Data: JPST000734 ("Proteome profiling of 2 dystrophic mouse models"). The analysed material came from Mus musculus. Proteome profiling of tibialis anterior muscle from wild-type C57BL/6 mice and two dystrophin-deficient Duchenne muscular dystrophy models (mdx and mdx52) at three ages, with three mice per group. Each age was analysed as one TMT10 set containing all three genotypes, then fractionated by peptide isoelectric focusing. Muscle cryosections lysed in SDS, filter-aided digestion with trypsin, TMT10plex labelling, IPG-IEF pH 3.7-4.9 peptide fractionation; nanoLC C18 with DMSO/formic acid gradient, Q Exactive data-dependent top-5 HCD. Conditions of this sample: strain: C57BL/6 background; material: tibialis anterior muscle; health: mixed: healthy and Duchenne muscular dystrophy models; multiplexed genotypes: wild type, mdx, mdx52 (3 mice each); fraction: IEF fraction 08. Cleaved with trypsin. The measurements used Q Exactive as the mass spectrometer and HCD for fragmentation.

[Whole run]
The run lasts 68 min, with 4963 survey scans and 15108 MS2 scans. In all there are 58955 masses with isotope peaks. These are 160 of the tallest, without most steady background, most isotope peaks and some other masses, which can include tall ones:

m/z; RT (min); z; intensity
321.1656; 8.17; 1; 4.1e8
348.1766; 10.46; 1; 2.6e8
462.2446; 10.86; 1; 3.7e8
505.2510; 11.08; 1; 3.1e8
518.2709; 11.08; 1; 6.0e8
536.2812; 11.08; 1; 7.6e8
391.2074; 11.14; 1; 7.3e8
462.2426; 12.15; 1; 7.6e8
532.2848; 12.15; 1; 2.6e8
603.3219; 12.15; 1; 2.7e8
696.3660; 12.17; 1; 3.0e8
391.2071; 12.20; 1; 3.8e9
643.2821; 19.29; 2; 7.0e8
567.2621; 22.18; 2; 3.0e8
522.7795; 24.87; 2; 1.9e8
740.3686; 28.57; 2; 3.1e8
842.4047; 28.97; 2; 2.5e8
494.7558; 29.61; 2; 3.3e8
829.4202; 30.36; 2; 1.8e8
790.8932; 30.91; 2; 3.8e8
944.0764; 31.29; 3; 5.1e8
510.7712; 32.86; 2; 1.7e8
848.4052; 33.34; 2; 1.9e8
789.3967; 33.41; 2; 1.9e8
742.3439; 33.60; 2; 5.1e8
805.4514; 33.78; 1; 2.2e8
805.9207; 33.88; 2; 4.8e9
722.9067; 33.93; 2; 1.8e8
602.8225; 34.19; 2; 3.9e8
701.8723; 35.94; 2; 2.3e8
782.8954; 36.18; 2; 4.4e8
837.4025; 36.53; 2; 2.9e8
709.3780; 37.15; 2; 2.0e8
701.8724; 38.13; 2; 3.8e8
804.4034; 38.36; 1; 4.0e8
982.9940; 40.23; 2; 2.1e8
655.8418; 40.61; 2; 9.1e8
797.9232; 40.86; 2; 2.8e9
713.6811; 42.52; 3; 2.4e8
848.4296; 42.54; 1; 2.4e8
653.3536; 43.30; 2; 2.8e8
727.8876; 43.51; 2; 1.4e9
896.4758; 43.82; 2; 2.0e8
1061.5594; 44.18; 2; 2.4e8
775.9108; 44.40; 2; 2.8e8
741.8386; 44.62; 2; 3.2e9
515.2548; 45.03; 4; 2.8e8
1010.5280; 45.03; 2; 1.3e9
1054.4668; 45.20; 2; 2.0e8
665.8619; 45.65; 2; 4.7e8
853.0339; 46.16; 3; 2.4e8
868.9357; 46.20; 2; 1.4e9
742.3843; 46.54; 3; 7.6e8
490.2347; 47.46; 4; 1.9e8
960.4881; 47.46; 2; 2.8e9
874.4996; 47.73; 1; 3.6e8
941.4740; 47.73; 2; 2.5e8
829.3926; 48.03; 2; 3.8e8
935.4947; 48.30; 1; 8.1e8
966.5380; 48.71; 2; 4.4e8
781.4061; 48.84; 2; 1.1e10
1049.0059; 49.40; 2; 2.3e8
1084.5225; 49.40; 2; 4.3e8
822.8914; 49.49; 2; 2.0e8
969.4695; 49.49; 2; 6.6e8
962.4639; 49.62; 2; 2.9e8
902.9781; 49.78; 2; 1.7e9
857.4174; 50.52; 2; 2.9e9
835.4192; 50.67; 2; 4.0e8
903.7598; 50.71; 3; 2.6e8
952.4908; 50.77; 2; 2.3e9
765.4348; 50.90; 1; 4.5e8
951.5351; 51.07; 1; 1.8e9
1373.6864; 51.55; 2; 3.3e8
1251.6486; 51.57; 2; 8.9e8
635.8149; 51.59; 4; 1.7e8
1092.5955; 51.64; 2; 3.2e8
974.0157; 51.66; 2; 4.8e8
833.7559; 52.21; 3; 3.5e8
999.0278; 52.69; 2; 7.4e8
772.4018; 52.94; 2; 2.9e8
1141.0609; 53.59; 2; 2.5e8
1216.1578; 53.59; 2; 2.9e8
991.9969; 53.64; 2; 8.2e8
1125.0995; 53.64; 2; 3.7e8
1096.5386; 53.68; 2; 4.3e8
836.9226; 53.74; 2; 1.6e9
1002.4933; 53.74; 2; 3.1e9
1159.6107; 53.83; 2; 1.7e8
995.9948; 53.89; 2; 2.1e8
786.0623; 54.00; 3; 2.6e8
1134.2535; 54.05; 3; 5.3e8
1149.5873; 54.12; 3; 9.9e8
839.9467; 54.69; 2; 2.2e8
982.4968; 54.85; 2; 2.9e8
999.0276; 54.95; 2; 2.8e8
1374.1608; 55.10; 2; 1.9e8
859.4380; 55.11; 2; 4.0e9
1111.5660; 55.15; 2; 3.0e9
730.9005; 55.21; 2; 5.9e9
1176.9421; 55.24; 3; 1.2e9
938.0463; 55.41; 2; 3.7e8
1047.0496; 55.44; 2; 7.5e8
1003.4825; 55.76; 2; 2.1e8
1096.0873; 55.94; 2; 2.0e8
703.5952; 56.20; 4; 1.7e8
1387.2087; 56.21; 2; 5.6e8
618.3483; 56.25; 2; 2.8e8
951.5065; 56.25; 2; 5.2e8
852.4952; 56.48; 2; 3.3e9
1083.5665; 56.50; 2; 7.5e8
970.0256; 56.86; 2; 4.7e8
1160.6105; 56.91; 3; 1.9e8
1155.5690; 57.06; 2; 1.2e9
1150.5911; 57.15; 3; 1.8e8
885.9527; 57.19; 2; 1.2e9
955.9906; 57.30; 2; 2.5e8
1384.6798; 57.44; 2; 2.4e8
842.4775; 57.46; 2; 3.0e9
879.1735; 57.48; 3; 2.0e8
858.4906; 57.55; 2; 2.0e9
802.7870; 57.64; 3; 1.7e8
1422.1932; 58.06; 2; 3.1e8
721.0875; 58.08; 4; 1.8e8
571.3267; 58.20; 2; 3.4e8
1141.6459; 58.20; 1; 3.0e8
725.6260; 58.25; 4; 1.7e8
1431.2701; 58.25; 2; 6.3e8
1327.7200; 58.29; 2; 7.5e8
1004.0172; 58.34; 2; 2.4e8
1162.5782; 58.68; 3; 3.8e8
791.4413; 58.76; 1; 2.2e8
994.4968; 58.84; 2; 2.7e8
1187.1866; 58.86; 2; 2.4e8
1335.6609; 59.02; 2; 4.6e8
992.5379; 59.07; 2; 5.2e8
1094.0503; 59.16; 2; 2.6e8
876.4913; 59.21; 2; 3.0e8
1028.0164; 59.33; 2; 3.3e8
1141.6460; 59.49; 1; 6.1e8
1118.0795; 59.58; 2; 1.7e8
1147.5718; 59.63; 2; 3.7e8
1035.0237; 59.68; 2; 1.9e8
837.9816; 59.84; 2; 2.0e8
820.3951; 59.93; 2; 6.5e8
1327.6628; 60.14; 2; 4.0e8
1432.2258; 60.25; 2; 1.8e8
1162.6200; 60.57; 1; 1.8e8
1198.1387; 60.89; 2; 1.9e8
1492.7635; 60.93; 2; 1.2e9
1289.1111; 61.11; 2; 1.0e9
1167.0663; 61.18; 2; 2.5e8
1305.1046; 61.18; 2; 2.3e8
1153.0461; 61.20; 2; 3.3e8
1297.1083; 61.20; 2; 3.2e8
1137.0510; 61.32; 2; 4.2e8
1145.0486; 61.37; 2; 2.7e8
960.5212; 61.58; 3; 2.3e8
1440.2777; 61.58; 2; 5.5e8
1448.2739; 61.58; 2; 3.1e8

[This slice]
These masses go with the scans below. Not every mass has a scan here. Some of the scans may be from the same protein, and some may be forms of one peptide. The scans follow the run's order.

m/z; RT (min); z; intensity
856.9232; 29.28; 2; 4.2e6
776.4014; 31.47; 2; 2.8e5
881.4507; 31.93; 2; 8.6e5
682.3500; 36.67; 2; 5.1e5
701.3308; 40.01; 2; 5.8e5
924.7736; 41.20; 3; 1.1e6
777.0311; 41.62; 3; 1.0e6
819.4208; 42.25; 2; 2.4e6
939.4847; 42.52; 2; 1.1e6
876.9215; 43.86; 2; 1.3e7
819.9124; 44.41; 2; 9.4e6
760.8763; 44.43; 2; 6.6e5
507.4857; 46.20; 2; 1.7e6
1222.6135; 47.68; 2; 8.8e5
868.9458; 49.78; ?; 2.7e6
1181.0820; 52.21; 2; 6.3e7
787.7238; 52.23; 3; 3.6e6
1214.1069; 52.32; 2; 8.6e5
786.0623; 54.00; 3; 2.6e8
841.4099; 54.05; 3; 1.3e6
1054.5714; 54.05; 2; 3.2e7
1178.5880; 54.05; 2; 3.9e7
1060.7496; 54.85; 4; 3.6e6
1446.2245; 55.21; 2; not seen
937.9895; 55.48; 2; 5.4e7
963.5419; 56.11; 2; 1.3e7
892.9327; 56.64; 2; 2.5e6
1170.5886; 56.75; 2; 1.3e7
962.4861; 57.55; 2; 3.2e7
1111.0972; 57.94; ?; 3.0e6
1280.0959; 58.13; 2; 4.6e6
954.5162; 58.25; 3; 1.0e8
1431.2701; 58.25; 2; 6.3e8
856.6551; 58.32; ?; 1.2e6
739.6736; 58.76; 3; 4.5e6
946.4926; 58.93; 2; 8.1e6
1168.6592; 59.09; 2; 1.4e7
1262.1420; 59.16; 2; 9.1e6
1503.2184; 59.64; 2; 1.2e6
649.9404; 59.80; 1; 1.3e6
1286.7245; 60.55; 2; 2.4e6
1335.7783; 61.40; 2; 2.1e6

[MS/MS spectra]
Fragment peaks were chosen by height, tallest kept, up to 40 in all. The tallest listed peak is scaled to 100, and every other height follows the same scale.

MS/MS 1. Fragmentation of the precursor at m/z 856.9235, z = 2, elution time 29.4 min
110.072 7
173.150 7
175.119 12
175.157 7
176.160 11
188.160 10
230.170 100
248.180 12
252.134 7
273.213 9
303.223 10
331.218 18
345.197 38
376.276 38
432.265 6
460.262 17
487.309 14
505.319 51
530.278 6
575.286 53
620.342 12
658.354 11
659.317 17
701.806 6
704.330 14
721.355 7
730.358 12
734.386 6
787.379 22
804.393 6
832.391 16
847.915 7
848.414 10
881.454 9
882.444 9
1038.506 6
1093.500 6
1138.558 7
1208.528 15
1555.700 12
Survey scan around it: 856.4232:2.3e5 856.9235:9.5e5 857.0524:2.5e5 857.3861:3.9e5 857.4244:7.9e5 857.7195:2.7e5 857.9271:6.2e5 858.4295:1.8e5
ID: [+229.1629]-TEDEQFNDEK[+229.1629], firm, 99%
Matched peaks: tag ion = 230.170 | b_3 = 575.286 | y_2 = 505.319 | y_1 = 376.276 | b_1 = 331.218 | b_2 = 460.262 | b_5 = 832.391 | b_8 = 1208.528 | y_2-H2O = 487.309 | b_4 = 704.330 | y_3 = 620.342 | precursor-NH3++ = 848.414 | a_1 = 303.223 | y_5 = 881.454 | precursor-H2O++ = 847.915 | y_7 = 1138.558 | a_2 = 432.265 | y_4 = 734.386 | b_7 = 1093.500 | a_5 = 804.393

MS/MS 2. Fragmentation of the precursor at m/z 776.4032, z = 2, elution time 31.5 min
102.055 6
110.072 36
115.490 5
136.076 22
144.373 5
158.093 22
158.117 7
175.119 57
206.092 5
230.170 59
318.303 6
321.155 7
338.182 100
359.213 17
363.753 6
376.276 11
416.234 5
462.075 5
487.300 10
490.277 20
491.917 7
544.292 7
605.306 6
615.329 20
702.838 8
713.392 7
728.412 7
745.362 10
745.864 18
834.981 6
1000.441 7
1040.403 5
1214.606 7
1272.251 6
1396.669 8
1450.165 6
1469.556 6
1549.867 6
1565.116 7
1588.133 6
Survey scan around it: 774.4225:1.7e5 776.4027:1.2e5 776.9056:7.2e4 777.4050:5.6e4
ID: [+229.1629]-EGQALASNVDYR, firm, 99%
Matched peaks: y_2 = 338.182 | tag ion = 230.170 | y_1 = 175.119 | imm(Y) = 136.076 | y_1-NH3 = 158.093 | b_4 = 615.329 | b_1 = 359.213 | b_3 = 544.292 | b_5 = 728.412 | y_2-NH3 = 321.155 | imm(E) = 102.055 | b_2 = 416.234

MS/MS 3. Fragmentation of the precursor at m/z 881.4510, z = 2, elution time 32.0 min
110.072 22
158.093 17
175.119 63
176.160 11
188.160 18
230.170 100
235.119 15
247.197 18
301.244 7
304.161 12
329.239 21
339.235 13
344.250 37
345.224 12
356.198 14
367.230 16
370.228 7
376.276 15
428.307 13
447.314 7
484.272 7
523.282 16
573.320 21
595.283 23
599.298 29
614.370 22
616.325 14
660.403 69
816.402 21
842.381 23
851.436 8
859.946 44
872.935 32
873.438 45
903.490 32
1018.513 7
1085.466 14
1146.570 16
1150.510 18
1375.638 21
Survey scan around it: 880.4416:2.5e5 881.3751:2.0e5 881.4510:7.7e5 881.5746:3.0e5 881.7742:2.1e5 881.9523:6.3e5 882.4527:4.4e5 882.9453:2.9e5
ID: [+229.1629]-RN[+0.9840]DQDQDTITGLR, tentative, 60% or [+229.1629]-R[+0.9840]NDQDQDTITGLR, speculative, 25%
The site of the modification is ambiguous.
Matched peaks, taking the likeliest candidate: tag ion = 230.170 | y_6 = 660.403 | y_1 = 175.119 | precursor-NH3++ isotope = 873.438 | precursor-NH3++ = 872.935 | y_8 = 903.490 | b_3-NH3 = 599.298 | b_5-NH3 = 842.381 | y_1-NH3 = 158.093 | y_10 = 1146.570 | b_7-NH3 = 1085.466 | b_3 = 616.325 | y_3 = 345.224 | y_9 = 1018.513 | b_2-NH3 = 484.272

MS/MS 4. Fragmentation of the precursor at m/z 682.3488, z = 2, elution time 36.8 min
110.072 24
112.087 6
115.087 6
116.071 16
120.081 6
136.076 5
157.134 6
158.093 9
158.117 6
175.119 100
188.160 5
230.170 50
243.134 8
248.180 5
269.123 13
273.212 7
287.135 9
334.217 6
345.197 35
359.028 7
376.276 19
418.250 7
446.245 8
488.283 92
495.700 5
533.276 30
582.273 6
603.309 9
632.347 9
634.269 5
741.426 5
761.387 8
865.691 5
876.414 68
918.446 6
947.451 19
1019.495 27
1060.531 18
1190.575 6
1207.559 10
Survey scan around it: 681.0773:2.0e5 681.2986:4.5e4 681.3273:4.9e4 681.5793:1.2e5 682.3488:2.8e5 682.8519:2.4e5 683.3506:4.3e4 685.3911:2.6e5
ID: [+229.1629]-DTSVEDALER, firm, 99%
Matched peaks: y_1 = 175.119 | y_4 = 488.283 | b_6 = 876.414 | tag ion = 230.170 | b_1 = 345.197 | b_3 = 533.276 | y_9 = 1019.495 | b_7 = 947.451 | b_8 = 1060.531 | y_5 = 603.309 | b_4 = 632.347 | y_1-NH3 = 158.093 | y_2-NH3 = 287.135 | internal LE = 243.134 | b_2 = 446.245 | b_5 = 761.387 | a_2 = 418.250 | y_8 = 918.446 | imm(R-NH3) = 112.087

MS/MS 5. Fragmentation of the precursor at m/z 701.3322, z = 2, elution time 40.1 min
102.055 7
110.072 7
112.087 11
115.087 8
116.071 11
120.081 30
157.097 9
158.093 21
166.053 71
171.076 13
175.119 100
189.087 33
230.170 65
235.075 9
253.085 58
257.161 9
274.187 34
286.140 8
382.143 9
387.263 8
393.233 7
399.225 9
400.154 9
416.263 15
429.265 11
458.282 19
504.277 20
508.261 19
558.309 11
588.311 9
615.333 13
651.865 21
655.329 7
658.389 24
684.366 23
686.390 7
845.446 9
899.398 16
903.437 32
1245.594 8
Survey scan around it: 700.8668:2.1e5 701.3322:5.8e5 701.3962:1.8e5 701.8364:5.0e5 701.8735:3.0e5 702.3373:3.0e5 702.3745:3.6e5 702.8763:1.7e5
ID: [+229.1629]-AGAEGSSNVFSM[+15.9949], firm, 99%
Matched peaks: y_1 = 166.053 | tag ion = 230.170 | y_2 = 253.085 | y_2-CH4SO = 189.087 | b_8 = 903.437 | imm(F) = 120.081 | b_5 = 615.333 | b_3 = 429.265 | b_4 = 558.309 | y_3-H2O = 382.143 | y_3 = 400.154 | y_2-H2O = 235.075 | imm(E) = 102.055

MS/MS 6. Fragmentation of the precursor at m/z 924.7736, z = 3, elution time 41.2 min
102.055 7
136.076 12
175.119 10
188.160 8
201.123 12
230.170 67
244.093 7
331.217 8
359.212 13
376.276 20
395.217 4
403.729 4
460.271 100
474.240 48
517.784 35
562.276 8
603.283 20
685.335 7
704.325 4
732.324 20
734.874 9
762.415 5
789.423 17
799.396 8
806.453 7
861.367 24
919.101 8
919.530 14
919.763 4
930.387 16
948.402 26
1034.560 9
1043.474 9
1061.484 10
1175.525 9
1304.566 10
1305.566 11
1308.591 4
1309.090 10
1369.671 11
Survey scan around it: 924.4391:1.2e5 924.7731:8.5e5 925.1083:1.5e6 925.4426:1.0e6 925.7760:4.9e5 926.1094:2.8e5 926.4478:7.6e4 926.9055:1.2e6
ID: [+229.1629]-EDEEESLNEVGYDDIGGC[+57.0215]RK[+229.1629], firm, 99%
Matched peaks: y_6++ = 460.271 | tag ion = 230.170 | b_2 = 474.240 | y_7++ = 517.784 | b_6 = 948.402 | b_5 = 861.367 | b_4 = 732.324 | y_1 = 376.276 | b_3 = 603.283 | y_5-NH3 = 789.423 | b_6-H2O = 930.387 | y_6 = 919.530 | b_1 = 359.212 | internal SL = 201.123 | imm(Y) = 136.076 | b_9 isotope = 1305.566 | y_10 = 1369.671 | b_9 = 1304.566 | b_7 = 1061.484 | y_11++ = 734.874 | b_8 = 1175.525 | b_7-H2O = 1043.474 | y_7 = 1034.560 | precursor-NH3+++ = 919.101 | a_1 = 331.217 | y_12++ = 799.396 | y_10++ = 685.335 | y_5 = 806.453 | internal NE = 244.093 | imm(E) = 102.055 | y_5-NH3++ = 395.217 | a_4 = 704.325 | y_5++ = 403.729

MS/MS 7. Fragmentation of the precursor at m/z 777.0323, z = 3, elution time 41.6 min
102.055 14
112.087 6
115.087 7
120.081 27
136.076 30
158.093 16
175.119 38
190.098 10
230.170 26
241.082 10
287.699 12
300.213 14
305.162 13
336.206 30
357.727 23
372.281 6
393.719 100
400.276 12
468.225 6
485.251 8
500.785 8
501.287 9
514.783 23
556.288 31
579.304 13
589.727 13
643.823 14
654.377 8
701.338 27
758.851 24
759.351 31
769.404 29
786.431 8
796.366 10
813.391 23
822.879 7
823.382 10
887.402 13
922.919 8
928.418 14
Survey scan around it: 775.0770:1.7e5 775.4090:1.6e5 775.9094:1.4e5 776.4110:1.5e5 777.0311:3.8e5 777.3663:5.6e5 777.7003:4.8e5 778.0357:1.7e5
ID: [+229.1629]-GIRDDIEEEDDQEAYFR, firm, 99%
Matched peaks: b_5++ = 393.719 | y_1 = 175.119 | y_4 = 556.288 | b_11++ isotope = 759.351 | imm(Y) = 136.076 | b_4++ = 336.206 | b_5-NH3 = 769.404 | imm(F) = 120.081 | b_10++ = 701.338 | tag ion = 230.170 | b_11++ = 758.851 | b_7++ = 514.783 | y_6 = 813.391 | y_1-NH3 = 158.093 | b_9++ = 643.823 | y_7 = 928.418 | imm(E) = 102.055 | b_8++ = 579.304 | b_13++ = 887.402 | y_2-NH3 = 305.162 | b_2 = 400.276 | b_12++ isotope = 823.382 | y_6-NH3 = 796.366 | b_4-NH3 = 654.377 | y_3 = 485.251 | b_14++ = 922.919 | b_5 = 786.431 | b_12++ = 822.879 | a_2 = 372.281 | y_3-NH3 = 468.225 | imm(R-NH3) = 112.087

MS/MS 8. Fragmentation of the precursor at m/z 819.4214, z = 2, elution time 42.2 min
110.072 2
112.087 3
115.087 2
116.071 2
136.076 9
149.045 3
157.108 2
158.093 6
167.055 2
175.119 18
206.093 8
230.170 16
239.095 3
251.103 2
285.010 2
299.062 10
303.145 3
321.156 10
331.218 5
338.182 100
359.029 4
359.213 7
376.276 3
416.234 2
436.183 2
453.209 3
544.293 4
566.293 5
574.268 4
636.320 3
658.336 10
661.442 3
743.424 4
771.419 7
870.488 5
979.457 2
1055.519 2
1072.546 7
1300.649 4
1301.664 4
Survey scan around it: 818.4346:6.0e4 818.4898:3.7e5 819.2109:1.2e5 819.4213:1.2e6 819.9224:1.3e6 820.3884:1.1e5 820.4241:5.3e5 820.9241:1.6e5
ID: [+229.1629]-EGQNLVSDIDYR, firm, 99%
Matched peaks: y_2 = 338.182 | y_1 = 175.119 | tag ion = 230.170 | y_2-NH3 = 321.156 | b_4 = 658.336 | imm(Y) = 136.076 | b_8 = 1072.546 | b_5 = 771.419 | b_1 = 359.213 | y_1-NH3 = 158.093 | y_4 = 566.293 | b_6 = 870.488 | a_1 = 331.218 | b_3 = 544.293 | b_10 isotope = 1301.664 | a_5 = 743.424 | b_10 = 1300.649 | y_3 = 453.209 | imm(R-NH3) = 112.087 | y_1-H2O = 157.108 | b_2 = 416.234 | y_3-NH3 = 436.183 | b_8-NH3 = 1055.519

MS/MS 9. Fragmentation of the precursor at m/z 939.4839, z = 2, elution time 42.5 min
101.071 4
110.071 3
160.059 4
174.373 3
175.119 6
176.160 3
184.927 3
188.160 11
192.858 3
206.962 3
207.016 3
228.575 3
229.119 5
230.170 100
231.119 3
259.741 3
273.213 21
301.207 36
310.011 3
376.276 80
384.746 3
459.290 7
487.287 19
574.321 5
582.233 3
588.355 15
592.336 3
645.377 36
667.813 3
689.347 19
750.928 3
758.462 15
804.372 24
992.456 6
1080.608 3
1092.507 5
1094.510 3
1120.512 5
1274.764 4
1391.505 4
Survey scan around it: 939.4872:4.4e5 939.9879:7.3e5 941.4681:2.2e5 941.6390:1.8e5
ID: [+229.1629]-AWSDDTSQLGPDK[+229.1629], firm, 99%
Matched peaks: tag ion = 230.170 | y_1 = 376.276 | y_4 = 645.377 | b_1 = 301.207 | b_5 = 804.372 | a_1 = 273.213 | b_4 = 689.347 | b_2 = 487.287 | y_3 = 588.355 | y_5 = 758.462 | a_2 = 459.290 | b_7 = 992.456 | b_3 = 574.321 | b_8 = 1120.512 | imm(Q) = 101.071

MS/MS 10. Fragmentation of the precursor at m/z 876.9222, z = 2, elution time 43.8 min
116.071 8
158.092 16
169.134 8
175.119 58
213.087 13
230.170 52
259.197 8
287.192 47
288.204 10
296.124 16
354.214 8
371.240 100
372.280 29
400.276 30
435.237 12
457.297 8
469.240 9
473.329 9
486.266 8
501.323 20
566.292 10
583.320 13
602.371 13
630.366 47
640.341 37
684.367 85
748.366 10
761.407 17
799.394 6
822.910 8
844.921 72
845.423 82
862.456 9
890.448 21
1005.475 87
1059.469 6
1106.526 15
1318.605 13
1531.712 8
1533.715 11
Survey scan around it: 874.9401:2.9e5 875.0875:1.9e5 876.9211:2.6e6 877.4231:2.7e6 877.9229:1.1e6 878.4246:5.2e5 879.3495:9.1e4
ID: [+229.1629]-GLTEMEDTPDM[+15.9949]LR, firm, 99%
Matched peaks: y_3-CH4SO = 371.240 | b_7 = 1005.475 | y_6-CH4SO = 684.367 | precursor-CH4SO++ isotope = 845.423 | precursor-CH4SO++ = 844.921 | y_1 = 175.119 | tag ion = 230.170 | b_1 = 287.192 | b_4 = 630.366 | b_2 = 400.276 | a_2 = 372.280 | b_6 = 890.448 | b_3 = 501.323 | b_5 = 761.407 | y_1-NH3 = 158.092 | b_8 = 1106.526 | internal PD = 213.087 | y_5-CH4SO = 583.320 | b_10 = 1318.605 | a_4 = 602.371 | y_3 = 435.237 | y_6 = 748.366 | y_2 = 288.204 | a_3 = 473.329 | a_6 = 862.456 | a_1 = 259.197 | y_4-CH4SO = 486.266 | y_7-CH4SO = 799.394

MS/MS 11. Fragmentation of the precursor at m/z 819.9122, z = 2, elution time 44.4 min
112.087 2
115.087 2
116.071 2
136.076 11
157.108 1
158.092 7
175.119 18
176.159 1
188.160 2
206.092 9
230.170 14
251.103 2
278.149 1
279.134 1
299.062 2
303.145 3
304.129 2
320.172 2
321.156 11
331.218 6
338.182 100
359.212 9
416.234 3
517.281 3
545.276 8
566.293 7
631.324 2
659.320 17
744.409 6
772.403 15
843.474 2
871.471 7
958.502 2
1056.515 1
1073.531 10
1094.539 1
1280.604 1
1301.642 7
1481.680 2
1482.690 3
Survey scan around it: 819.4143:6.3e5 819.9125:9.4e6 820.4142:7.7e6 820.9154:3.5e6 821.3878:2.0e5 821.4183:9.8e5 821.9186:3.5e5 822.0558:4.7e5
Relative to scan 8, the neutral mass is about 0.98 Da heavier. The peaks in common include that scan's b_1, b_2, y_1, y_2 and y_4. Shifted by that mass: scan 8's b_3 to 545.276, b_4 to 659.320, b_5 to 772.403, b_6 to 871.471, b_8 to 1073.531.
ID: [+229.1629]-EGQ[+0.9840]NLVSDIDYR, firm, 98%
Matched peaks: y_2 = 338.182 | y_1 = 175.119 | b_4 = 659.320 | b_5 = 772.403 | tag ion = 230.170 | y_2-NH3 = 321.156 | imm(Y) = 136.076 | b_8 = 1073.531 | b_1 = 359.212 | b_3 = 545.276 | b_10 = 1301.642 | y_1-NH3 = 158.092 | y_4 = 566.293 | b_6 = 871.471 | a_1 = 331.218 | a_5 = 744.409 | a_3 = 517.281 | b_2 = 416.234 | y_2-H2O = 320.172 | a_4 = 631.324 | b_7 = 958.502 | imm(R-NH3) = 112.087 | a_6 = 843.474 | y_1-H2O = 157.108 | y_11 = 1280.604 | y_9 = 1094.539

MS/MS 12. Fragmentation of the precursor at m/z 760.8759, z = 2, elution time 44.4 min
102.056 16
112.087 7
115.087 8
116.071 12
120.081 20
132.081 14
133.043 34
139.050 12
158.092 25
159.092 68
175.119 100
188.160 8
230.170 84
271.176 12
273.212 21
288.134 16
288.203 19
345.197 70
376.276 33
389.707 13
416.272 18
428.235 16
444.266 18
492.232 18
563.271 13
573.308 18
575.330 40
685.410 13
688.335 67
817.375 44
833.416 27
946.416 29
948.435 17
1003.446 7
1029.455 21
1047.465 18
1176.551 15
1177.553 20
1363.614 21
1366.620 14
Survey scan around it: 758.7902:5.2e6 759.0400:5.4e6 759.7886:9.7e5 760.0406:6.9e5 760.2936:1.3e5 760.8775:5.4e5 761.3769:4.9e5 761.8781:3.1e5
ID: [+229.1629]-DVEDEETWIR, firm, 99%
Matched peaks: y_1 = 175.119 | tag ion = 230.170 | b_1 = 345.197 | imm(W) = 159.092 | b_4 = 688.335 | b_5 = 817.375 | y_4 = 575.330 | b_6 = 946.416 | y_6 = 833.416 | y_1-NH3 = 158.092 | b_7-H2O = 1029.455 | y_9 isotope = 1177.553 | y_2 = 288.203 | b_3 = 573.308 | b_7 = 1047.465 | a_2 = 416.272 | b_2 = 444.266 | y_7 = 948.435 | internal TW = 288.134 | imm(E) = 102.056 | y_9 = 1176.551 | y_2-NH3 = 271.176 | imm(R-NH3) = 112.087

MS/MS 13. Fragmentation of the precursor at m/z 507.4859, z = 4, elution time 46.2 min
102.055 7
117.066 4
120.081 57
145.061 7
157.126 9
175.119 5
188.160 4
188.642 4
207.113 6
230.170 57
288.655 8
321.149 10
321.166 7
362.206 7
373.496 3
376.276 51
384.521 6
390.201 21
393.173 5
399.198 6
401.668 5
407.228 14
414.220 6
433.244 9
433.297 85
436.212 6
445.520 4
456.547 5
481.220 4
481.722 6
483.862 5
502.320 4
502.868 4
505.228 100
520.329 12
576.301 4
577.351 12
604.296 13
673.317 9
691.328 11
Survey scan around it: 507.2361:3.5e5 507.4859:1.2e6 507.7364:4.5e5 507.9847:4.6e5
ID: unidentified

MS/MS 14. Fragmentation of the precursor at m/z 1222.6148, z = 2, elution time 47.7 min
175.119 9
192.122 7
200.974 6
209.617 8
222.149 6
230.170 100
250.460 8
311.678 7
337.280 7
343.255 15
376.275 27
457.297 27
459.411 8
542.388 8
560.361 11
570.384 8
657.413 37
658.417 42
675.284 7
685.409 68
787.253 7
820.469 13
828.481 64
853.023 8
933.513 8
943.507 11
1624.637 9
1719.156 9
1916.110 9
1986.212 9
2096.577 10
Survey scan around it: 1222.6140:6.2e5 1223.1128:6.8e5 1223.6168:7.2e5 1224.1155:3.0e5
ID: [+229.1629]-LGGLDYM[+15.9949]YSAQGN[+0.9840]GGGPPSK[+229.1629], good, 90%
Matched peaks: tag ion = 230.170 | b_5 = 685.409 | y_7 = 828.481 | y_4 = 657.413 | y_1 = 376.275 | b_3 = 457.297 | b_1 = 343.255 | y_3 = 560.361 | y_8 = 943.507 | b_4 = 570.384 | a_4 = 542.388

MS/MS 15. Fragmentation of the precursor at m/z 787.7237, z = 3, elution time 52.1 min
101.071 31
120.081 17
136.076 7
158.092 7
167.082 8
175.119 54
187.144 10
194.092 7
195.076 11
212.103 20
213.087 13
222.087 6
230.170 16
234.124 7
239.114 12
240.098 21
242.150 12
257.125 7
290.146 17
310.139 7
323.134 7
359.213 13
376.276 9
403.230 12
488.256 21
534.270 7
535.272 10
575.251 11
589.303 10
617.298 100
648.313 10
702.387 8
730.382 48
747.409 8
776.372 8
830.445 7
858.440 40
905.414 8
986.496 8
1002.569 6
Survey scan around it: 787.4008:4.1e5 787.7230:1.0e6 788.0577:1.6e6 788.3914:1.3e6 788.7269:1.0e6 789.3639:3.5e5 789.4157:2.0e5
ID: [+229.1629]-EEELQQTLQQEQNMLDR, firm, 99%
Matched peaks: b_3 = 617.298 | y_1 = 175.119 | b_4 = 730.382 | b_5 = 858.440 | imm(Q) = 101.071 | b_2 = 488.256 | y_2 = 290.146 | tag ion = 230.170 | b_1 = 359.213 | y_3 = 403.230 | internal LQ = 242.150 | a_3 = 589.303 | y_5 = 648.313 | y_7 = 905.414 | a_4 = 702.387 | y_6 = 776.372 | b_6 = 986.496 | a_5 = 830.445 | y_4 = 534.270 | y_1-NH3 = 158.092 | internal QQ = 257.125

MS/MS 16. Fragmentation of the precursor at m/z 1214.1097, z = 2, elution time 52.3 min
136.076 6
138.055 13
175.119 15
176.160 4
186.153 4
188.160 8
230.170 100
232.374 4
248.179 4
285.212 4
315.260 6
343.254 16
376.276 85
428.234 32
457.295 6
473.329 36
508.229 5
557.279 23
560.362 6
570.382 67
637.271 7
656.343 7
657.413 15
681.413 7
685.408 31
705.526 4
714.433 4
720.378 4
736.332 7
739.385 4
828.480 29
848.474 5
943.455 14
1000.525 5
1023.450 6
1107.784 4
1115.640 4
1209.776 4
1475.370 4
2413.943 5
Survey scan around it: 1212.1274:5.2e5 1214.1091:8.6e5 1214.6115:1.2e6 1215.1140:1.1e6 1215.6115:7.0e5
Relative to scan 14, the neutral mass is about 17.01 Da lighter. Recurring here: scan 14's b_1, b_3, b_4, b_5, y_1, y_3, y_4 and y_7.
ID: [+229.1629]-LGGLDYMYSAQGNGGGPPSK[+229.1629], good, 90%
Matched peaks: tag ion = 230.170 | y_1 = 376.276 | b_4 = 570.382 | b_5 = 685.408 | y_7 = 828.480 | b_1 = 343.254 | y_4 = 657.413 | imm(Y) = 136.076 | y_3 = 560.362 | b_3 = 457.295 | a_1 = 315.260 | b_6 = 848.474 | y_5 = 714.433

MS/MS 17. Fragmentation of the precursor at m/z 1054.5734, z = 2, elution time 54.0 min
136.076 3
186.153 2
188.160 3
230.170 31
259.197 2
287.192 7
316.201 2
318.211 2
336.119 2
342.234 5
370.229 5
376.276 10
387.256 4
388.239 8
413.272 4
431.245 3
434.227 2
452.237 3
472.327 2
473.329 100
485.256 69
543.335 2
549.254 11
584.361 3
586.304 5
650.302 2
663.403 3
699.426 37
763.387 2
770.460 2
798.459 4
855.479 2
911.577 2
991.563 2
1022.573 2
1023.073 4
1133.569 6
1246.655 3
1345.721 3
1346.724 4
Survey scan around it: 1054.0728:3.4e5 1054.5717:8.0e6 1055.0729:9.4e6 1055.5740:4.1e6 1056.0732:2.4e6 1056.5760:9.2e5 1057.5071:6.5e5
ID: [+229.1629]-GM[+15.9949]N[+0.9840]TLVGYDLVPEPK[+229.1629], firm, 99%
Matched peaks: y_2 = 473.329 | b_3-CH4SO = 485.256 | y_4 = 699.426 | tag ion = 230.170 | b_3 = 549.254 | y_1 = 376.276 | b_1 = 287.192 | b_9-CH4SO = 1133.569 | b_2-CH4SO = 370.229 | b_4-CH4SO = 586.304 | precursor-CH4SO++ isotope = 1023.073 | b_6-CH4SO = 798.459 | b_11-CH4SO isotope = 1346.724 | b_11-CH4SO = 1345.721 | imm(Y) = 136.076 | b_10-CH4SO = 1246.655 | y_3-H2O = 584.361 | b_2 = 434.227 | y_6 = 911.577 | precursor-CH4SO++ = 1022.573 | b_4 = 650.302 | b_5 = 763.387 | internal GYD = 336.119 | a_1 = 259.197 | b_7-CH4SO = 855.479

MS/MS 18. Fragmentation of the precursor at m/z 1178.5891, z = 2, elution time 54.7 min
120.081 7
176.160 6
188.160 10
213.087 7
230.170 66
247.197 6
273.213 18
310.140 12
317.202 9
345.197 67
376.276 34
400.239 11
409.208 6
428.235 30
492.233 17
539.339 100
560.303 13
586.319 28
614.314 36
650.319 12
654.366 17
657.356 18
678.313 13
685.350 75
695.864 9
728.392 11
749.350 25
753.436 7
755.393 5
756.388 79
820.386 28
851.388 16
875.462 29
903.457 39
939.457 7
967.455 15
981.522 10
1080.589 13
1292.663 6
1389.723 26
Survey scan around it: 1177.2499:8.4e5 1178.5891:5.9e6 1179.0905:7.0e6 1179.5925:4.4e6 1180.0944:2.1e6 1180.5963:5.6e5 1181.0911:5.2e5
ID: [+229.1629]-N[+0.9840]M[+15.9949]WAAFPPDVGGNVDYK[+229.1629], firm, 98%
Matched peaks: y_2 = 539.339 | b_5-CH4SO = 756.388 | b_4-CH4SO = 685.350 | b_1 = 345.197 | tag ion = 230.170 | b_6-CH4SO = 903.457 | b_3-CH4SO = 614.314 | y_1 = 376.276 | b_2-CH4SO = 428.235 | b_5 = 820.386 | y_11 = 1389.723 | b_4 = 749.350 | b_2 = 492.233 | y_3 = 654.366 | b_6 = 967.455 | b_3 = 678.313 | y_8 = 1080.589 | a_3 = 650.319 | internal PPD = 310.140 | y_7 = 981.522 | a_1 = 317.202 | y_4 = 753.436 | a_6 = 939.457 | imm(F) = 120.081 | internal PD = 213.087 | internal PPDV = 409.208 | y_10 = 1292.663

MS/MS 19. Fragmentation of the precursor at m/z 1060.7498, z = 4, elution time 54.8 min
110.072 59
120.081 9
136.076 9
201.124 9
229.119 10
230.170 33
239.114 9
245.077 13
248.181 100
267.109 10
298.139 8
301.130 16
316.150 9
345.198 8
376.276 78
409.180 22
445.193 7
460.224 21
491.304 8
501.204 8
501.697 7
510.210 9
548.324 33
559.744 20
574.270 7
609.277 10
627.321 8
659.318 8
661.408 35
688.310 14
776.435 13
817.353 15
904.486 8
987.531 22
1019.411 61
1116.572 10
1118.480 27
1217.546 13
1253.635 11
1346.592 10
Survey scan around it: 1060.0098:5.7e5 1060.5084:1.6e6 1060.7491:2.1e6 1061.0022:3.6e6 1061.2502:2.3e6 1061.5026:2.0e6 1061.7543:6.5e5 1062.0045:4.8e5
ID: [+229.1629]-DDNNESDVVESLDEIYHTGTFAQIHEM[+15.9949]QDLGDK[+229.1629] picked at isotope +1, good, 90%
Matched peaks: y_1 = 376.276 | b_7 = 1019.411 | imm(H) = 110.072 | y_4 = 661.408 | tag ion = 230.170 | y_3 = 548.324 | b_8 = 1118.480 | y_7-CH4SO = 987.531 | b_2 = 460.224 | internal YH = 301.130 | b_5 = 817.353 | b_4 = 688.310 | b_9 = 1217.546 | y_5 = 776.435 | internal DE = 245.077 | y_9-CH4SO = 1253.635 | internal VE = 229.119 | y_8-CH4SO = 1116.572 | internal HE = 267.109 | b_10 = 1346.592 | internal HT = 239.114 | imm(F) = 120.081 | internal VES = 316.150 | internal SL = 201.124 | imm(Y) = 136.076 | b_1 = 345.198 | y_9++ = 659.318 | y_9-CH4SO++ = 627.321 | y_2 = 491.304 | internal VES-H2O = 298.139 | y_6 = 904.486 | b_3 = 574.270 | internal ESLD = 445.193

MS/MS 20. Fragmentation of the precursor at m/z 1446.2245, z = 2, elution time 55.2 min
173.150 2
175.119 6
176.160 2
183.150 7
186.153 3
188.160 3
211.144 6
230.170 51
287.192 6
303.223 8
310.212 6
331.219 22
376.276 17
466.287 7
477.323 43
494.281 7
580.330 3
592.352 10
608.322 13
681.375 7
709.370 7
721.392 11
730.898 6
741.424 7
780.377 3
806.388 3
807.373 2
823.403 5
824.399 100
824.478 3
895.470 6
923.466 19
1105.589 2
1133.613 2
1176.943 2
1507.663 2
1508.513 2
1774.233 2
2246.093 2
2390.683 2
ID: [+229.1629]-TYNTDVPLVLM[+15.9949]NSFNTDEDTK[+229.1629], firm, 99%
Matched peaks: b_5 = 824.399 | tag ion = 230.170 | y_2 = 477.323 | b_1 = 331.219 | b_6 = 923.466 | y_1 = 376.276 | b_3 = 608.322 | y_4 = 721.392 | y_3 = 592.352 | a_1 = 303.223 | b_4 = 709.370 | a_4 = 681.375 | b_2 = 494.281 | internal PL-CO = 183.150 | a_2 = 466.287 | internal PL = 211.144 | internal VPL = 310.212 | a_6 = 895.470 | b_5-H2O = 806.388 | a_3 = 580.330 | b_5-NH3 = 807.373 | b_8 = 1133.613

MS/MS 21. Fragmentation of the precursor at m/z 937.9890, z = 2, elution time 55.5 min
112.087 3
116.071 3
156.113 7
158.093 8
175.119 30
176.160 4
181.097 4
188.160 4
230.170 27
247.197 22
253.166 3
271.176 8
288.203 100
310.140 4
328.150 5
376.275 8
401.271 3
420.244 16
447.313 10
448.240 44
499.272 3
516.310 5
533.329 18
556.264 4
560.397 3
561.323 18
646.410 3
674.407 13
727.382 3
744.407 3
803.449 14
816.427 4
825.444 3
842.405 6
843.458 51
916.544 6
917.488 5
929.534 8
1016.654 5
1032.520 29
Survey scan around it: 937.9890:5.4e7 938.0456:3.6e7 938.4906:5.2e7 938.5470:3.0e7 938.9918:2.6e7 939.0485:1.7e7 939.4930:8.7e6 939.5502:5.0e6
ID: [+229.1629]-W[+31.9898]ILENDPTELDLR, good, 90%
Matched peaks: y_2 = 288.203 | y_7 = 843.458 | b_1 = 448.240 | y_1 = 175.119 | b_6 = 1032.520 | tag ion = 230.170 | a_2 = 533.329 | b_2 = 561.323 | a_1 = 420.244 | b_4 = 803.449 | b_3 = 674.407 | y_2-NH3 = 271.176 | y_1-NH3 = 158.093 | y_4 = 516.310 | b_5 = 917.488 | internal PTE = 328.150 | internal PTELD = 556.264 | internal PTE-H2O = 310.140 | y_7-H2O = 825.444 | a_3 = 646.410 | imm(R-NH3) = 112.087

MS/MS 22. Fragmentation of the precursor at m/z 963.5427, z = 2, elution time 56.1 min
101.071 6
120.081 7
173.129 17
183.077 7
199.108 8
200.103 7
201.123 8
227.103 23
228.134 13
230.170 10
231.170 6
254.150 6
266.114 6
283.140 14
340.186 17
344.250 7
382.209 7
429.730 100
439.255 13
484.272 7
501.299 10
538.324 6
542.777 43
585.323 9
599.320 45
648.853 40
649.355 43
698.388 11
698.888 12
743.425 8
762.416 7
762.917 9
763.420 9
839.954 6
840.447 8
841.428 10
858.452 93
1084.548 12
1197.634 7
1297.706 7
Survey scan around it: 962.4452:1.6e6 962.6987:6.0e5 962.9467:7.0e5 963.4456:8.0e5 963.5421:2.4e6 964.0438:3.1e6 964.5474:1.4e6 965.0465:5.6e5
ID: [+229.1629]-RDIEDPEIVVQATVL, firm, 99%
Matched peaks: b_5 = 858.452 | b_8++ = 599.320 | b_7++ = 542.777 | b_9++ isotope = 649.355 | b_9++ = 648.853 | internal PE = 227.103 | internal PEI = 340.186 | internal TV-CO = 173.129 | internal PEIV = 439.255 | internal VQ = 228.134 | b_10++ isotope = 698.888 | b_7 = 1084.548 | b_10++ = 698.388 | b_5-NH3 = 841.428 | tag ion = 230.170 | b_2 = 501.299 | b_11++ 2nd isotope = 763.420 | b_11++ isotope = 762.917 | b_5-H2O = 840.447 | b_4 = 743.425 | internal PE-CO = 199.108 | internal TV = 201.123 | b_11++ = 762.416 | internal QA = 200.103 | b_2-NH3 = 484.272 | b_8 = 1197.634 | y_2 = 231.170 | b_13-NH3++ = 839.954 | internal PEIVV = 538.324 | imm(Q) = 101.071

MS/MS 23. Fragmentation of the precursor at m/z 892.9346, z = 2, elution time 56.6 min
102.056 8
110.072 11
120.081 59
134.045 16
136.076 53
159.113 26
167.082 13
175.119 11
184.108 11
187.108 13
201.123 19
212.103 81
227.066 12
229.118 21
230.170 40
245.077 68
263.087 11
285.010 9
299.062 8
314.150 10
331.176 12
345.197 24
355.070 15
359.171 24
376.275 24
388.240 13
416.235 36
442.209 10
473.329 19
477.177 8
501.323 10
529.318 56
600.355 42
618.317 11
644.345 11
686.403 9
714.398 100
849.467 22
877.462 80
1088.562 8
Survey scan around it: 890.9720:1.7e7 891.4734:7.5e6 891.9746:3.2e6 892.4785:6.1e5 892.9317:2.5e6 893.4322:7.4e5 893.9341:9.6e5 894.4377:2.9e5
ID: [+229.1629]-DALANYPNFTSVED, firm, 99%
Matched peaks: b_5 = 714.398 | internal PN = 212.103 | b_6 = 877.462 | y_2-H2O = 245.077 | imm(F) = 120.081 | b_3 = 529.318 | imm(Y) = 136.076 | b_4 = 600.355 | tag ion = 230.170 | b_2 = 416.235 | internal SV-CO = 159.113 | internal PNF = 359.171 | b_1 = 345.197 | a_6 = 849.467 | internal VE = 229.118 | internal VE-CO = 201.123 | y_1 = 134.045 | internal SV = 187.108 | a_2 = 388.240 | y_2 = 263.087 | internal PN-CO = 184.108 | a_3 = 501.323 | a_5 = 686.403 | b_8 = 1088.562 | imm(E) = 102.056

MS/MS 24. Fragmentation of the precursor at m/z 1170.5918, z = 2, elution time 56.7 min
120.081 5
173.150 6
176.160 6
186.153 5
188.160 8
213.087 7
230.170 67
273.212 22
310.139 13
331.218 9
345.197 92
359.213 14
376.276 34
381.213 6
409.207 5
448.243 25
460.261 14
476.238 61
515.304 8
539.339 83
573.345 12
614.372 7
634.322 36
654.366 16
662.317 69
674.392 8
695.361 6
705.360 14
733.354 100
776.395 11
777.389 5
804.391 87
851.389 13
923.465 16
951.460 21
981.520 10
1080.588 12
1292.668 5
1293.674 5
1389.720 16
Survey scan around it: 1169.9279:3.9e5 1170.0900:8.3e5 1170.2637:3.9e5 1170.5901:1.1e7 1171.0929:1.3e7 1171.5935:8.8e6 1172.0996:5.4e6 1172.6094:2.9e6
Against scan 18, the neutral mass is about 15.99 Da lighter. Shared peaks include that scan's b_1, y_1, y_2, y_3, y_7, y_8, y_10 and y_11. Shifted by that mass: scan 18's b_2 to 476.238, b_3 to 662.317, b_4 to 733.354, b_5 to 804.391, b_6 to 951.460.
ID: [+229.1629]-N[+0.9840]MWAAFPPDVGGNVDYK[+229.1629], firm, 99%
Matched peaks: b_4 = 733.354 | b_1 = 345.197 | b_5 = 804.391 | y_2 = 539.339 | b_3 = 662.317 | tag ion = 230.170 | b_2 = 476.238 | a_3 = 634.322 | y_1 = 376.276 | a_2 = 448.243 | b_6 = 951.460 | y_3 = 654.366 | a_6 = 923.465 | y_11 = 1389.720 | a_4 = 705.360 | internal PPD = 310.139 | y_8 = 1080.588 | a_5 = 776.395 | y_7 = 981.520 | internal PD = 213.087 | y_11++ = 695.361 | y_10 isotope = 1293.674 | y_10 = 1292.668 | imm(F) = 120.081 | internal PPDV = 409.207

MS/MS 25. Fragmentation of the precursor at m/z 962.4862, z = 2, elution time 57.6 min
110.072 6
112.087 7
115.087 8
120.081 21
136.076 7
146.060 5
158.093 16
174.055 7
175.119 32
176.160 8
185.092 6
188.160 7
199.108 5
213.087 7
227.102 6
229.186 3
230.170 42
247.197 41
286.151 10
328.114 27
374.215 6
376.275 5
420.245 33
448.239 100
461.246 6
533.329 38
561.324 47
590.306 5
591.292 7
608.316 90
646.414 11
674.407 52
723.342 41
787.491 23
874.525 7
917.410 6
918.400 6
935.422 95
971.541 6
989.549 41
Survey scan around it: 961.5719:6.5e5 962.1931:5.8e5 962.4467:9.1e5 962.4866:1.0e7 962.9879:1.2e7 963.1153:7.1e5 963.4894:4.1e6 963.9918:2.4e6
ID: [+229.1629]-W[+31.9898]LLLSDPDDFSAGAR, good, 90%
Matched peaks: b_1 = 448.239 | y_9 = 935.422 | y_6 = 608.316 | b_3 = 674.407 | b_2 = 561.324 | tag ion = 230.170 | y_7 = 723.342 | b_6 = 989.549 | a_2 = 533.329 | a_1 = 420.245 | y_1 = 175.119 | internal DPD = 328.114 | b_4 = 787.491 | imm(F) = 120.081 | y_1-NH3 = 158.093 | a_3 = 646.414 | y_3-NH3 = 286.151 | imm(R-NH3) = 112.087 | y_6-NH3 = 591.292 | internal DP = 213.087 | b_5 = 874.525 | y_5 = 461.246 | b_6-H2O = 971.541 | y_9-NH3 = 918.400 | y_4 = 374.215 | y_9-H2O = 917.410 | internal DP-CO = 185.092 | y_6-H2O = 590.306

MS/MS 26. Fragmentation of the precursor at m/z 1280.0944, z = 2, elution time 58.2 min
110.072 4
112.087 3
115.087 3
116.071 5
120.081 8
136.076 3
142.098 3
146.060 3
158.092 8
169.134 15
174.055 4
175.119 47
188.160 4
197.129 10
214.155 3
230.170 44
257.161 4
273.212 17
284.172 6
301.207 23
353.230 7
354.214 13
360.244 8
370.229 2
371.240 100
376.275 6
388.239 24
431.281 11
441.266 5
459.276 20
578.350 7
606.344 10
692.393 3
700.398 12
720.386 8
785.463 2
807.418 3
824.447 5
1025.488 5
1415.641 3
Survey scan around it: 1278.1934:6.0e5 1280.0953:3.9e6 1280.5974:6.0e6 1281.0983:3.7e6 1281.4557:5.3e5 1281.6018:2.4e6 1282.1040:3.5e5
ID: [+229.1629]-ASAFNSW[+31.9898]FENAEEDLTDPVR, good, 90%
Matched peaks: y_3 = 371.240 | y_1 = 175.119 | tag ion = 230.170 | b_2 = 388.239 | b_1 = 301.207 | b_3 = 459.276 | a_1 = 273.212 | internal PV-CO = 169.134 | y_3-NH3 = 354.214 | y_6 = 700.398 | a_3 = 431.281 | internal PV = 197.129 | b_4 = 606.344 | imm(F) = 120.081 | y_1-NH3 = 158.092 | b_5 = 720.386 | a_2 = 360.244 | y_3-H2O = 353.230 | a_4 = 578.350 | b_7 = 1025.488 | b_3-H2O = 441.266 | y_2-NH3 = 257.161 | b_6 = 807.418 | imm(R-NH3) = 112.087 | a_5 = 692.393 | b_10 = 1415.641 | b_2-H2O = 370.229

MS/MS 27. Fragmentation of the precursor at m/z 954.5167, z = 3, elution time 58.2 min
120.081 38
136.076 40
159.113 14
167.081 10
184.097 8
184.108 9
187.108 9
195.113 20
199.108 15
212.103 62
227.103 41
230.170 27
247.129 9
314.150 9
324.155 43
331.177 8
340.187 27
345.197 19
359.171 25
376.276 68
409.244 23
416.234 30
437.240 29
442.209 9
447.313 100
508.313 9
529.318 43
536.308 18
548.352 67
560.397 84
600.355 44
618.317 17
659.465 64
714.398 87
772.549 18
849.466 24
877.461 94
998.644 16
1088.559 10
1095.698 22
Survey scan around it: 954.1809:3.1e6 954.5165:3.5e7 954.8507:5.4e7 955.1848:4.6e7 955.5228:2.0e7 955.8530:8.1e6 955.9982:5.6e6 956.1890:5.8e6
Compared with scan 23, this peptide measures about 1076.67 Da heavier. The peaks in common include scan 23's b_1, b_2, b_3, b_4, b_5, b_6 and b_8.
ID: [+229.1629]-DALANYPNFTSVEDPPEIVLAK[+229.1629], firm, 99%
Matched peaks: y_2 = 447.313 | b_6 = 877.461 | b_5 = 714.398 | y_3 = 560.397 | y_1 = 376.276 | y_8++ = 548.352 | y_4 = 659.465 | internal PN = 212.103 | b_4 = 600.355 | internal PPE = 324.155 | b_3 = 529.318 | internal PE = 227.103 | imm(Y) = 136.076 | imm(F) = 120.081 | b_2 = 416.234 | internal PPEI = 437.240 | internal PEI = 340.187 | tag ion = 230.170 | internal PNF = 359.171 | a_6 = 849.466 | y_8 = 1095.698 | internal PP = 195.113 | b_1 = 345.197 | y_5 = 772.549 | internal PPEIV = 536.308 | y_7 = 998.644 | internal PE-CO = 199.108 | internal SV-CO = 159.113 | b_8 = 1088.559 | internal SV = 187.108 | internal PN-CO = 184.108

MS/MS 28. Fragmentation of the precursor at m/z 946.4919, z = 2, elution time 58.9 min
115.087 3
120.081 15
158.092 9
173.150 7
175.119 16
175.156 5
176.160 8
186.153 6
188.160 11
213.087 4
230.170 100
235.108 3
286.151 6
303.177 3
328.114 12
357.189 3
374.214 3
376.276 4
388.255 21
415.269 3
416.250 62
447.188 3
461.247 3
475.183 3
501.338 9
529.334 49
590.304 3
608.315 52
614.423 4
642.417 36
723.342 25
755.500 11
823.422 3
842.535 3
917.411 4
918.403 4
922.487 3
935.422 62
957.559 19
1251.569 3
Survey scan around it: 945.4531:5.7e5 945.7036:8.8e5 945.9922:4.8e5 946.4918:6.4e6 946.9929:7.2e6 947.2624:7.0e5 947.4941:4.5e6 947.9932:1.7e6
Compared with scan 25, the neutral mass is about 31.99 Da lighter. The peaks in common include scan 25's y_1, y_4, y_5, y_6, y_7 and y_9. Moved by the same mass: scan 25's b_1 to 416.250, b_2 to 529.334, b_3 to 642.417, b_4 to 755.500, b_5 to 842.535.
ID: [+229.1629]-WLLLSDPDDFSAGAR, firm, 99%
Matched peaks: tag ion = 230.170 | b_1 = 416.250 | y_9 = 935.422 | y_6 = 608.315 | b_2 = 529.334 | b_3 = 642.417 | y_7 = 723.342 | a_1 = 388.255 | b_6 = 957.559 | y_1 = 175.119 | imm(F) = 120.081 | internal DPD = 328.114 | b_4 = 755.500 | y_1-NH3 = 158.092 | a_2 = 501.338 | y_3-NH3 = 286.151 | a_3 = 614.423 | y_9-H2O = 917.411 | y_9-NH3 = 918.403 | internal DP = 213.087 | y_5 = 461.247 | y_6-H2O = 590.304 | b_5 = 842.535 | internal PDDF = 475.183 | y_4-NH3 = 357.189 | y_4 = 374.214 | y_3 = 303.177 | internal FS = 235.108

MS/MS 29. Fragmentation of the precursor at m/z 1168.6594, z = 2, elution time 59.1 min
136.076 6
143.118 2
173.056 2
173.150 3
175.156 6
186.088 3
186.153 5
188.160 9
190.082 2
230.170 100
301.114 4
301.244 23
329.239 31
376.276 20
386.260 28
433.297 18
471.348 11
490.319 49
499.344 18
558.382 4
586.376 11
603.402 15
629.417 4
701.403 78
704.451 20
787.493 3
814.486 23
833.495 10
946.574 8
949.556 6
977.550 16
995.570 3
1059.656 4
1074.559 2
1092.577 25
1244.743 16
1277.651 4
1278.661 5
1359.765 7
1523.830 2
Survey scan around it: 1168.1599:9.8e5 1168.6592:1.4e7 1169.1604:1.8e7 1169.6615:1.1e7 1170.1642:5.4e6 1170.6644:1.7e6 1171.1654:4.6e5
ID: [+229.1629]-VGLSDLYN[+0.9840]GQILETIGGK[+229.1629], firm, 99%
Matched peaks: tag ion = 230.170 | b_5 = 701.403 | y_3 = 490.319 | b_1 = 329.239 | b_2 = 386.260 | b_8 = 1092.577 | a_1 = 301.244 | b_6 = 814.486 | y_1 = 376.276 | y_5 = 704.451 | y_2 = 433.297 | b_3 = 499.344 | y_10 = 1244.743 | b_7 = 977.550 | y_4 = 603.402 | a_3 = 471.348 | b_4 = 586.376 | y_6 = 833.495 | y_7 = 946.574 | y_11 = 1359.765 | imm(Y) = 136.076 | a_7 = 949.556 | b_10 isotope = 1278.661 | a_4 = 558.382 | internal N[+0.9840]GQ = 301.114 | b_10 = 1277.651 | y_8 = 1059.656 | internal GQ = 186.088 | b_8-H2O = 1074.559 | internal N[+0.9840]G = 173.056

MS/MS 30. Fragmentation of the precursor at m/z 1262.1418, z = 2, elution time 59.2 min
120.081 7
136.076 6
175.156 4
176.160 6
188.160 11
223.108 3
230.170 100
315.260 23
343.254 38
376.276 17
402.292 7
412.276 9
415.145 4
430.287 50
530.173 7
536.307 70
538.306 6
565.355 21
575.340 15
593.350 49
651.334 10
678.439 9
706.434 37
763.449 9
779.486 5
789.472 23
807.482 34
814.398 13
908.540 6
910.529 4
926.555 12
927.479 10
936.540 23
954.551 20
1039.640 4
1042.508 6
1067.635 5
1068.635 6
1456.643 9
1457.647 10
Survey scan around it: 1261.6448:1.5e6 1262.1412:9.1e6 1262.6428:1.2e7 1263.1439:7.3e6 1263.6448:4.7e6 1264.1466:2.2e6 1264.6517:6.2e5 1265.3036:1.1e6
ID: [+229.1629]-LSYLTFIPSDDDIYDC[+57.0215]K[+229.1629], firm, 99%
Matched peaks: tag ion = 230.170 | y_2 = 536.307 | b_2 = 430.287 | b_3 = 593.350 | b_1 = 343.254 | b_4 = 706.434 | b_5 = 807.482 | b_6-H2O = 936.540 | a_1 = 315.260 | b_5-H2O = 789.472 | a_3 = 565.355 | b_6 = 954.551 | y_1 = 376.276 | b_3-H2O = 575.340 | y_4 = 814.398 | a_6 = 926.555 | y_3 = 651.334 | y_10 isotope = 1457.647 | y_5 = 927.479 | y_10 = 1456.643 | b_2-H2O = 412.276 | a_4 = 678.439 | a_2 = 402.292 | internal PSDDD = 530.173 | imm(F) = 120.081 | imm(Y) = 136.076 | b_7 isotope = 1068.635 | y_6 = 1042.508 | a_5 = 779.486 | b_7 = 1067.635 | a_7 = 1039.640 | internal PSDD = 415.145

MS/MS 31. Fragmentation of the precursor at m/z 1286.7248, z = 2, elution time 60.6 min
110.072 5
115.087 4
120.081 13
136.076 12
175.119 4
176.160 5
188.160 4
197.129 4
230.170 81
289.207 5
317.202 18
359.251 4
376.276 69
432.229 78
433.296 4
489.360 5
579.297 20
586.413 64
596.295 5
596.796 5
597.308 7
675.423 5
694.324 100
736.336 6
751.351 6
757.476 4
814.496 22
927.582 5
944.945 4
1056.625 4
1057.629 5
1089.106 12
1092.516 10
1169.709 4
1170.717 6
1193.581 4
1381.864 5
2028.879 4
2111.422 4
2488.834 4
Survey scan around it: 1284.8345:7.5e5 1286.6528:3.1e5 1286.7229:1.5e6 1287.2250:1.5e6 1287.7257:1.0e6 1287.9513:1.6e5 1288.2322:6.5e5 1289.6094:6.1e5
ID: [+229.1629]-SDFN[+0.9840]GLNNVLVIELGGNPLK[+229.1629], firm, 99%
Matched peaks: b_4 = 694.324 | tag ion = 230.170 | b_2 = 432.229 | y_1 = 376.276 | y_3 = 586.413 | y_6 = 814.496 | b_3 = 579.297 | b_1 = 317.202 | imm(F) = 120.081 | b_8 = 1092.516 | b_5 = 751.351 | y_11 = 1381.864 | y_2 = 489.360 | y_7 = 927.582 | a_1 = 289.207 | y_8 isotope = 1057.629 | y_5 = 757.476 | y_8 = 1056.625 | y_1-NH3 = 359.251 | y_9 = 1169.709

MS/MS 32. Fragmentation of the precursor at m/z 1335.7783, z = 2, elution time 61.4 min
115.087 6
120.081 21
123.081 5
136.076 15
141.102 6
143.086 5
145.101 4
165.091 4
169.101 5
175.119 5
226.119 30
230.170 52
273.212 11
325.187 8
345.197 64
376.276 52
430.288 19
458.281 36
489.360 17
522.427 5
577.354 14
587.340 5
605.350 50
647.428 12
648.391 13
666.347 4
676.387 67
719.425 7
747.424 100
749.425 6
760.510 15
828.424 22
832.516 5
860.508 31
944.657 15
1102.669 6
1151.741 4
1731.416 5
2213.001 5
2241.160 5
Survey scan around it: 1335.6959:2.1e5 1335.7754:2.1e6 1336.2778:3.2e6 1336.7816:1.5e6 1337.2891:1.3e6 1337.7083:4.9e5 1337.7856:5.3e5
ID: [+229.1629]-DLFAALPQVVAVDINDLGTIK[+229.1629], firm, 99%
Matched peaks: b_5 = 747.424 | b_4 = 676.387 | b_1 = 345.197 | y_1 = 376.276 | tag ion = 230.170 | b_3 = 605.350 | b_2 = 458.281 | b_6 = 860.508 | internal PQ = 226.119 | imm(F) = 120.081 | a_2 = 430.288 | y_2 = 489.360 | y_5 = 760.510 | a_3 = 577.354 | a_4 = 648.391 | y_4 = 647.428 | internal PQV = 325.187 | a_5 = 719.425 | y_8 = 1102.669 | a_6 = 832.516 | b_3-H2O = 587.340

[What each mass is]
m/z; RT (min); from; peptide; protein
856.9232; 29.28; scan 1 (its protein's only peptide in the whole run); [+229.1629]-TEDEQFNDEK[+229.1629]; Cab39 (rests on one peptide)
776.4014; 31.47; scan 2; [+229.1629]-EGQALASNVDYR; Neb
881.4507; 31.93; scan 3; [+229.1629]-RN[+0.9840]DQDQDTITGLR (site uncertain); Neb
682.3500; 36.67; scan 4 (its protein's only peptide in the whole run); [+229.1629]-DTSVEDALER; Mrpl24 (rests on one peptide)
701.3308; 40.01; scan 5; [+229.1629]-AGAEGSSNVFSM[+15.9949]; Myl11
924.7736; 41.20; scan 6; [+229.1629]-EDEEESLNEVGYDDIGGC[+57.0215]RK[+229.1629]; Vcp
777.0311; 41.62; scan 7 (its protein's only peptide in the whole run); [+229.1629]-GIRDDIEEEDDQEAYFR; Ddx42 (rests on one peptide)
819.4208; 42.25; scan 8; [+229.1629]-EGQNLVSDIDYR; Neb
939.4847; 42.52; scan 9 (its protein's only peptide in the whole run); [+229.1629]-AWSDDTSQLGPDK[+229.1629]; Gtf2h4 (rests on one peptide)
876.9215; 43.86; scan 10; [+229.1629]-GLTEMEDTPDM[+15.9949]LR; Neb
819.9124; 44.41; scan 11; [+229.1629]-EGQ[+0.9840]NLVSDIDYR; Neb
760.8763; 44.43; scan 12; [+229.1629]-DVEDEETWIR; Sptan1
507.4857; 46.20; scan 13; unlabelled; -
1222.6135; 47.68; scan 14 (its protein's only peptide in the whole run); [+229.1629]-LGGLDYM[+15.9949]YSAQGN[+0.9840]GGGPPSK[+229.1629]; Scyl1 (rests on one peptide)
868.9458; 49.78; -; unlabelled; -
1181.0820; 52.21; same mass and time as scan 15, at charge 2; [+229.1629]-EEELQQTLQQEQNMLDR; Plec
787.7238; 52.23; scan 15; [+229.1629]-EEELQQTLQQEQNMLDR; Plec
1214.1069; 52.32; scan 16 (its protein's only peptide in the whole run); [+229.1629]-LGGLDYMYSAQGNGGGPPSK[+229.1629]; Scyl1 (rests on one peptide)
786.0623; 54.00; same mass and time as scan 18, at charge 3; [+229.1629]-N[+0.9840]M[+15.9949]WAAFPPDVGGNVDYK[+229.1629]; Myl11
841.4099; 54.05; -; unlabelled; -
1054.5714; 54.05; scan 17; [+229.1629]-GM[+15.9949]N[+0.9840]TLVGYDLVPEPK[+229.1629]; Cox5a
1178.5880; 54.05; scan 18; [+229.1629]-N[+0.9840]M[+15.9949]WAAFPPDVGGNVDYK[+229.1629]; Myl11
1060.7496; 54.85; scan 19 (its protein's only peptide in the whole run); [+229.1629]-DDNNESDVVESLDEIYHTGTFAQIHEM[+15.9949]QDLGDK[+229.1629] picked at isotope +1; Lonp1 (rests on one peptide)
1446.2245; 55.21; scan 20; [+229.1629]-TYNTDVPLVLM[+15.9949]NSFNTDEDTK[+229.1629]; Ugp2
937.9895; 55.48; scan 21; [+229.1629]-W[+31.9898]ILENDPTELDLR; Nedd4
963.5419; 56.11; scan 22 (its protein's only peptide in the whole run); [+229.1629]-RDIEDPEIVVQATVL; Pdxk (rests on one peptide)
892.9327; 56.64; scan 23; [+229.1629]-DALANYPNFTSVED; Neb
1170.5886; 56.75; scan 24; [+229.1629]-N[+0.9840]MWAAFPPDVGGNVDYK[+229.1629]; Myl11
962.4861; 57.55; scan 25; [+229.1629]-W[+31.9898]LLLSDPDDFSAGAR; Dysf
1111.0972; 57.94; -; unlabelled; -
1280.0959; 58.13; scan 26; [+229.1629]-ASAFNSW[+31.9898]FENAEEDLTDPVR; Sptan1
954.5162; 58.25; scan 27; [+229.1629]-DALANYPNFTSVEDPPEIVLAK[+229.1629]; Neb
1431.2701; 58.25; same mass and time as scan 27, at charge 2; [+229.1629]-DALANYPNFTSVEDPPEIVLAK[+229.1629]; Neb
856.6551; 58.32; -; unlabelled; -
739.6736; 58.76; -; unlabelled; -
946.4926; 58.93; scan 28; [+229.1629]-WLLLSDPDDFSAGAR; Dysf
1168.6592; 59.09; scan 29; [+229.1629]-VGLSDLYN[+0.9840]GQILETIGGK[+229.1629]; Postn
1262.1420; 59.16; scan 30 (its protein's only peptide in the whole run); [+229.1629]-LSYLTFIPSDDDIYDC[+57.0215]K[+229.1629]; H2-Aa (or a close relative) (rests on one peptide)
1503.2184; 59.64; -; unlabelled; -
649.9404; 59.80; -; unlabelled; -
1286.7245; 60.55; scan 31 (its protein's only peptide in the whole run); [+229.1629]-SDFN[+0.9840]GLNNVLVIELGGNPLK[+229.1629]; Dcn (rests on one peptide)
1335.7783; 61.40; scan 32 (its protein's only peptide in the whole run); [+229.1629]-DLFAALPQVVAVDINDLGTIK[+229.1629]; Ripor1 (rests on one peptide)

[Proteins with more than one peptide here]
- Scans 2, 3, 8, 10, 11, 23 and 27: 6 peptides of Nebulin (Neb, A0A571BF58). These scans cover residues 4553-4564, 5037-5048, 5116-5137, 6745-6757 and 7339-7351 of its 7523 residues.
- Scans 5, 18 and 24: 2 peptides of Myosin regulatory light chain 11 (Myl11, P97457). These scans cover residues 10-21 and 138-154 of its 169 residues.
- Scans 12 and 26: 2 peptides of Spectrin alpha chain, non-erythrocytic 1 (Sptan1, P16546). These scans cover residues 792-801 and 2100-2119 of its 2472 residues.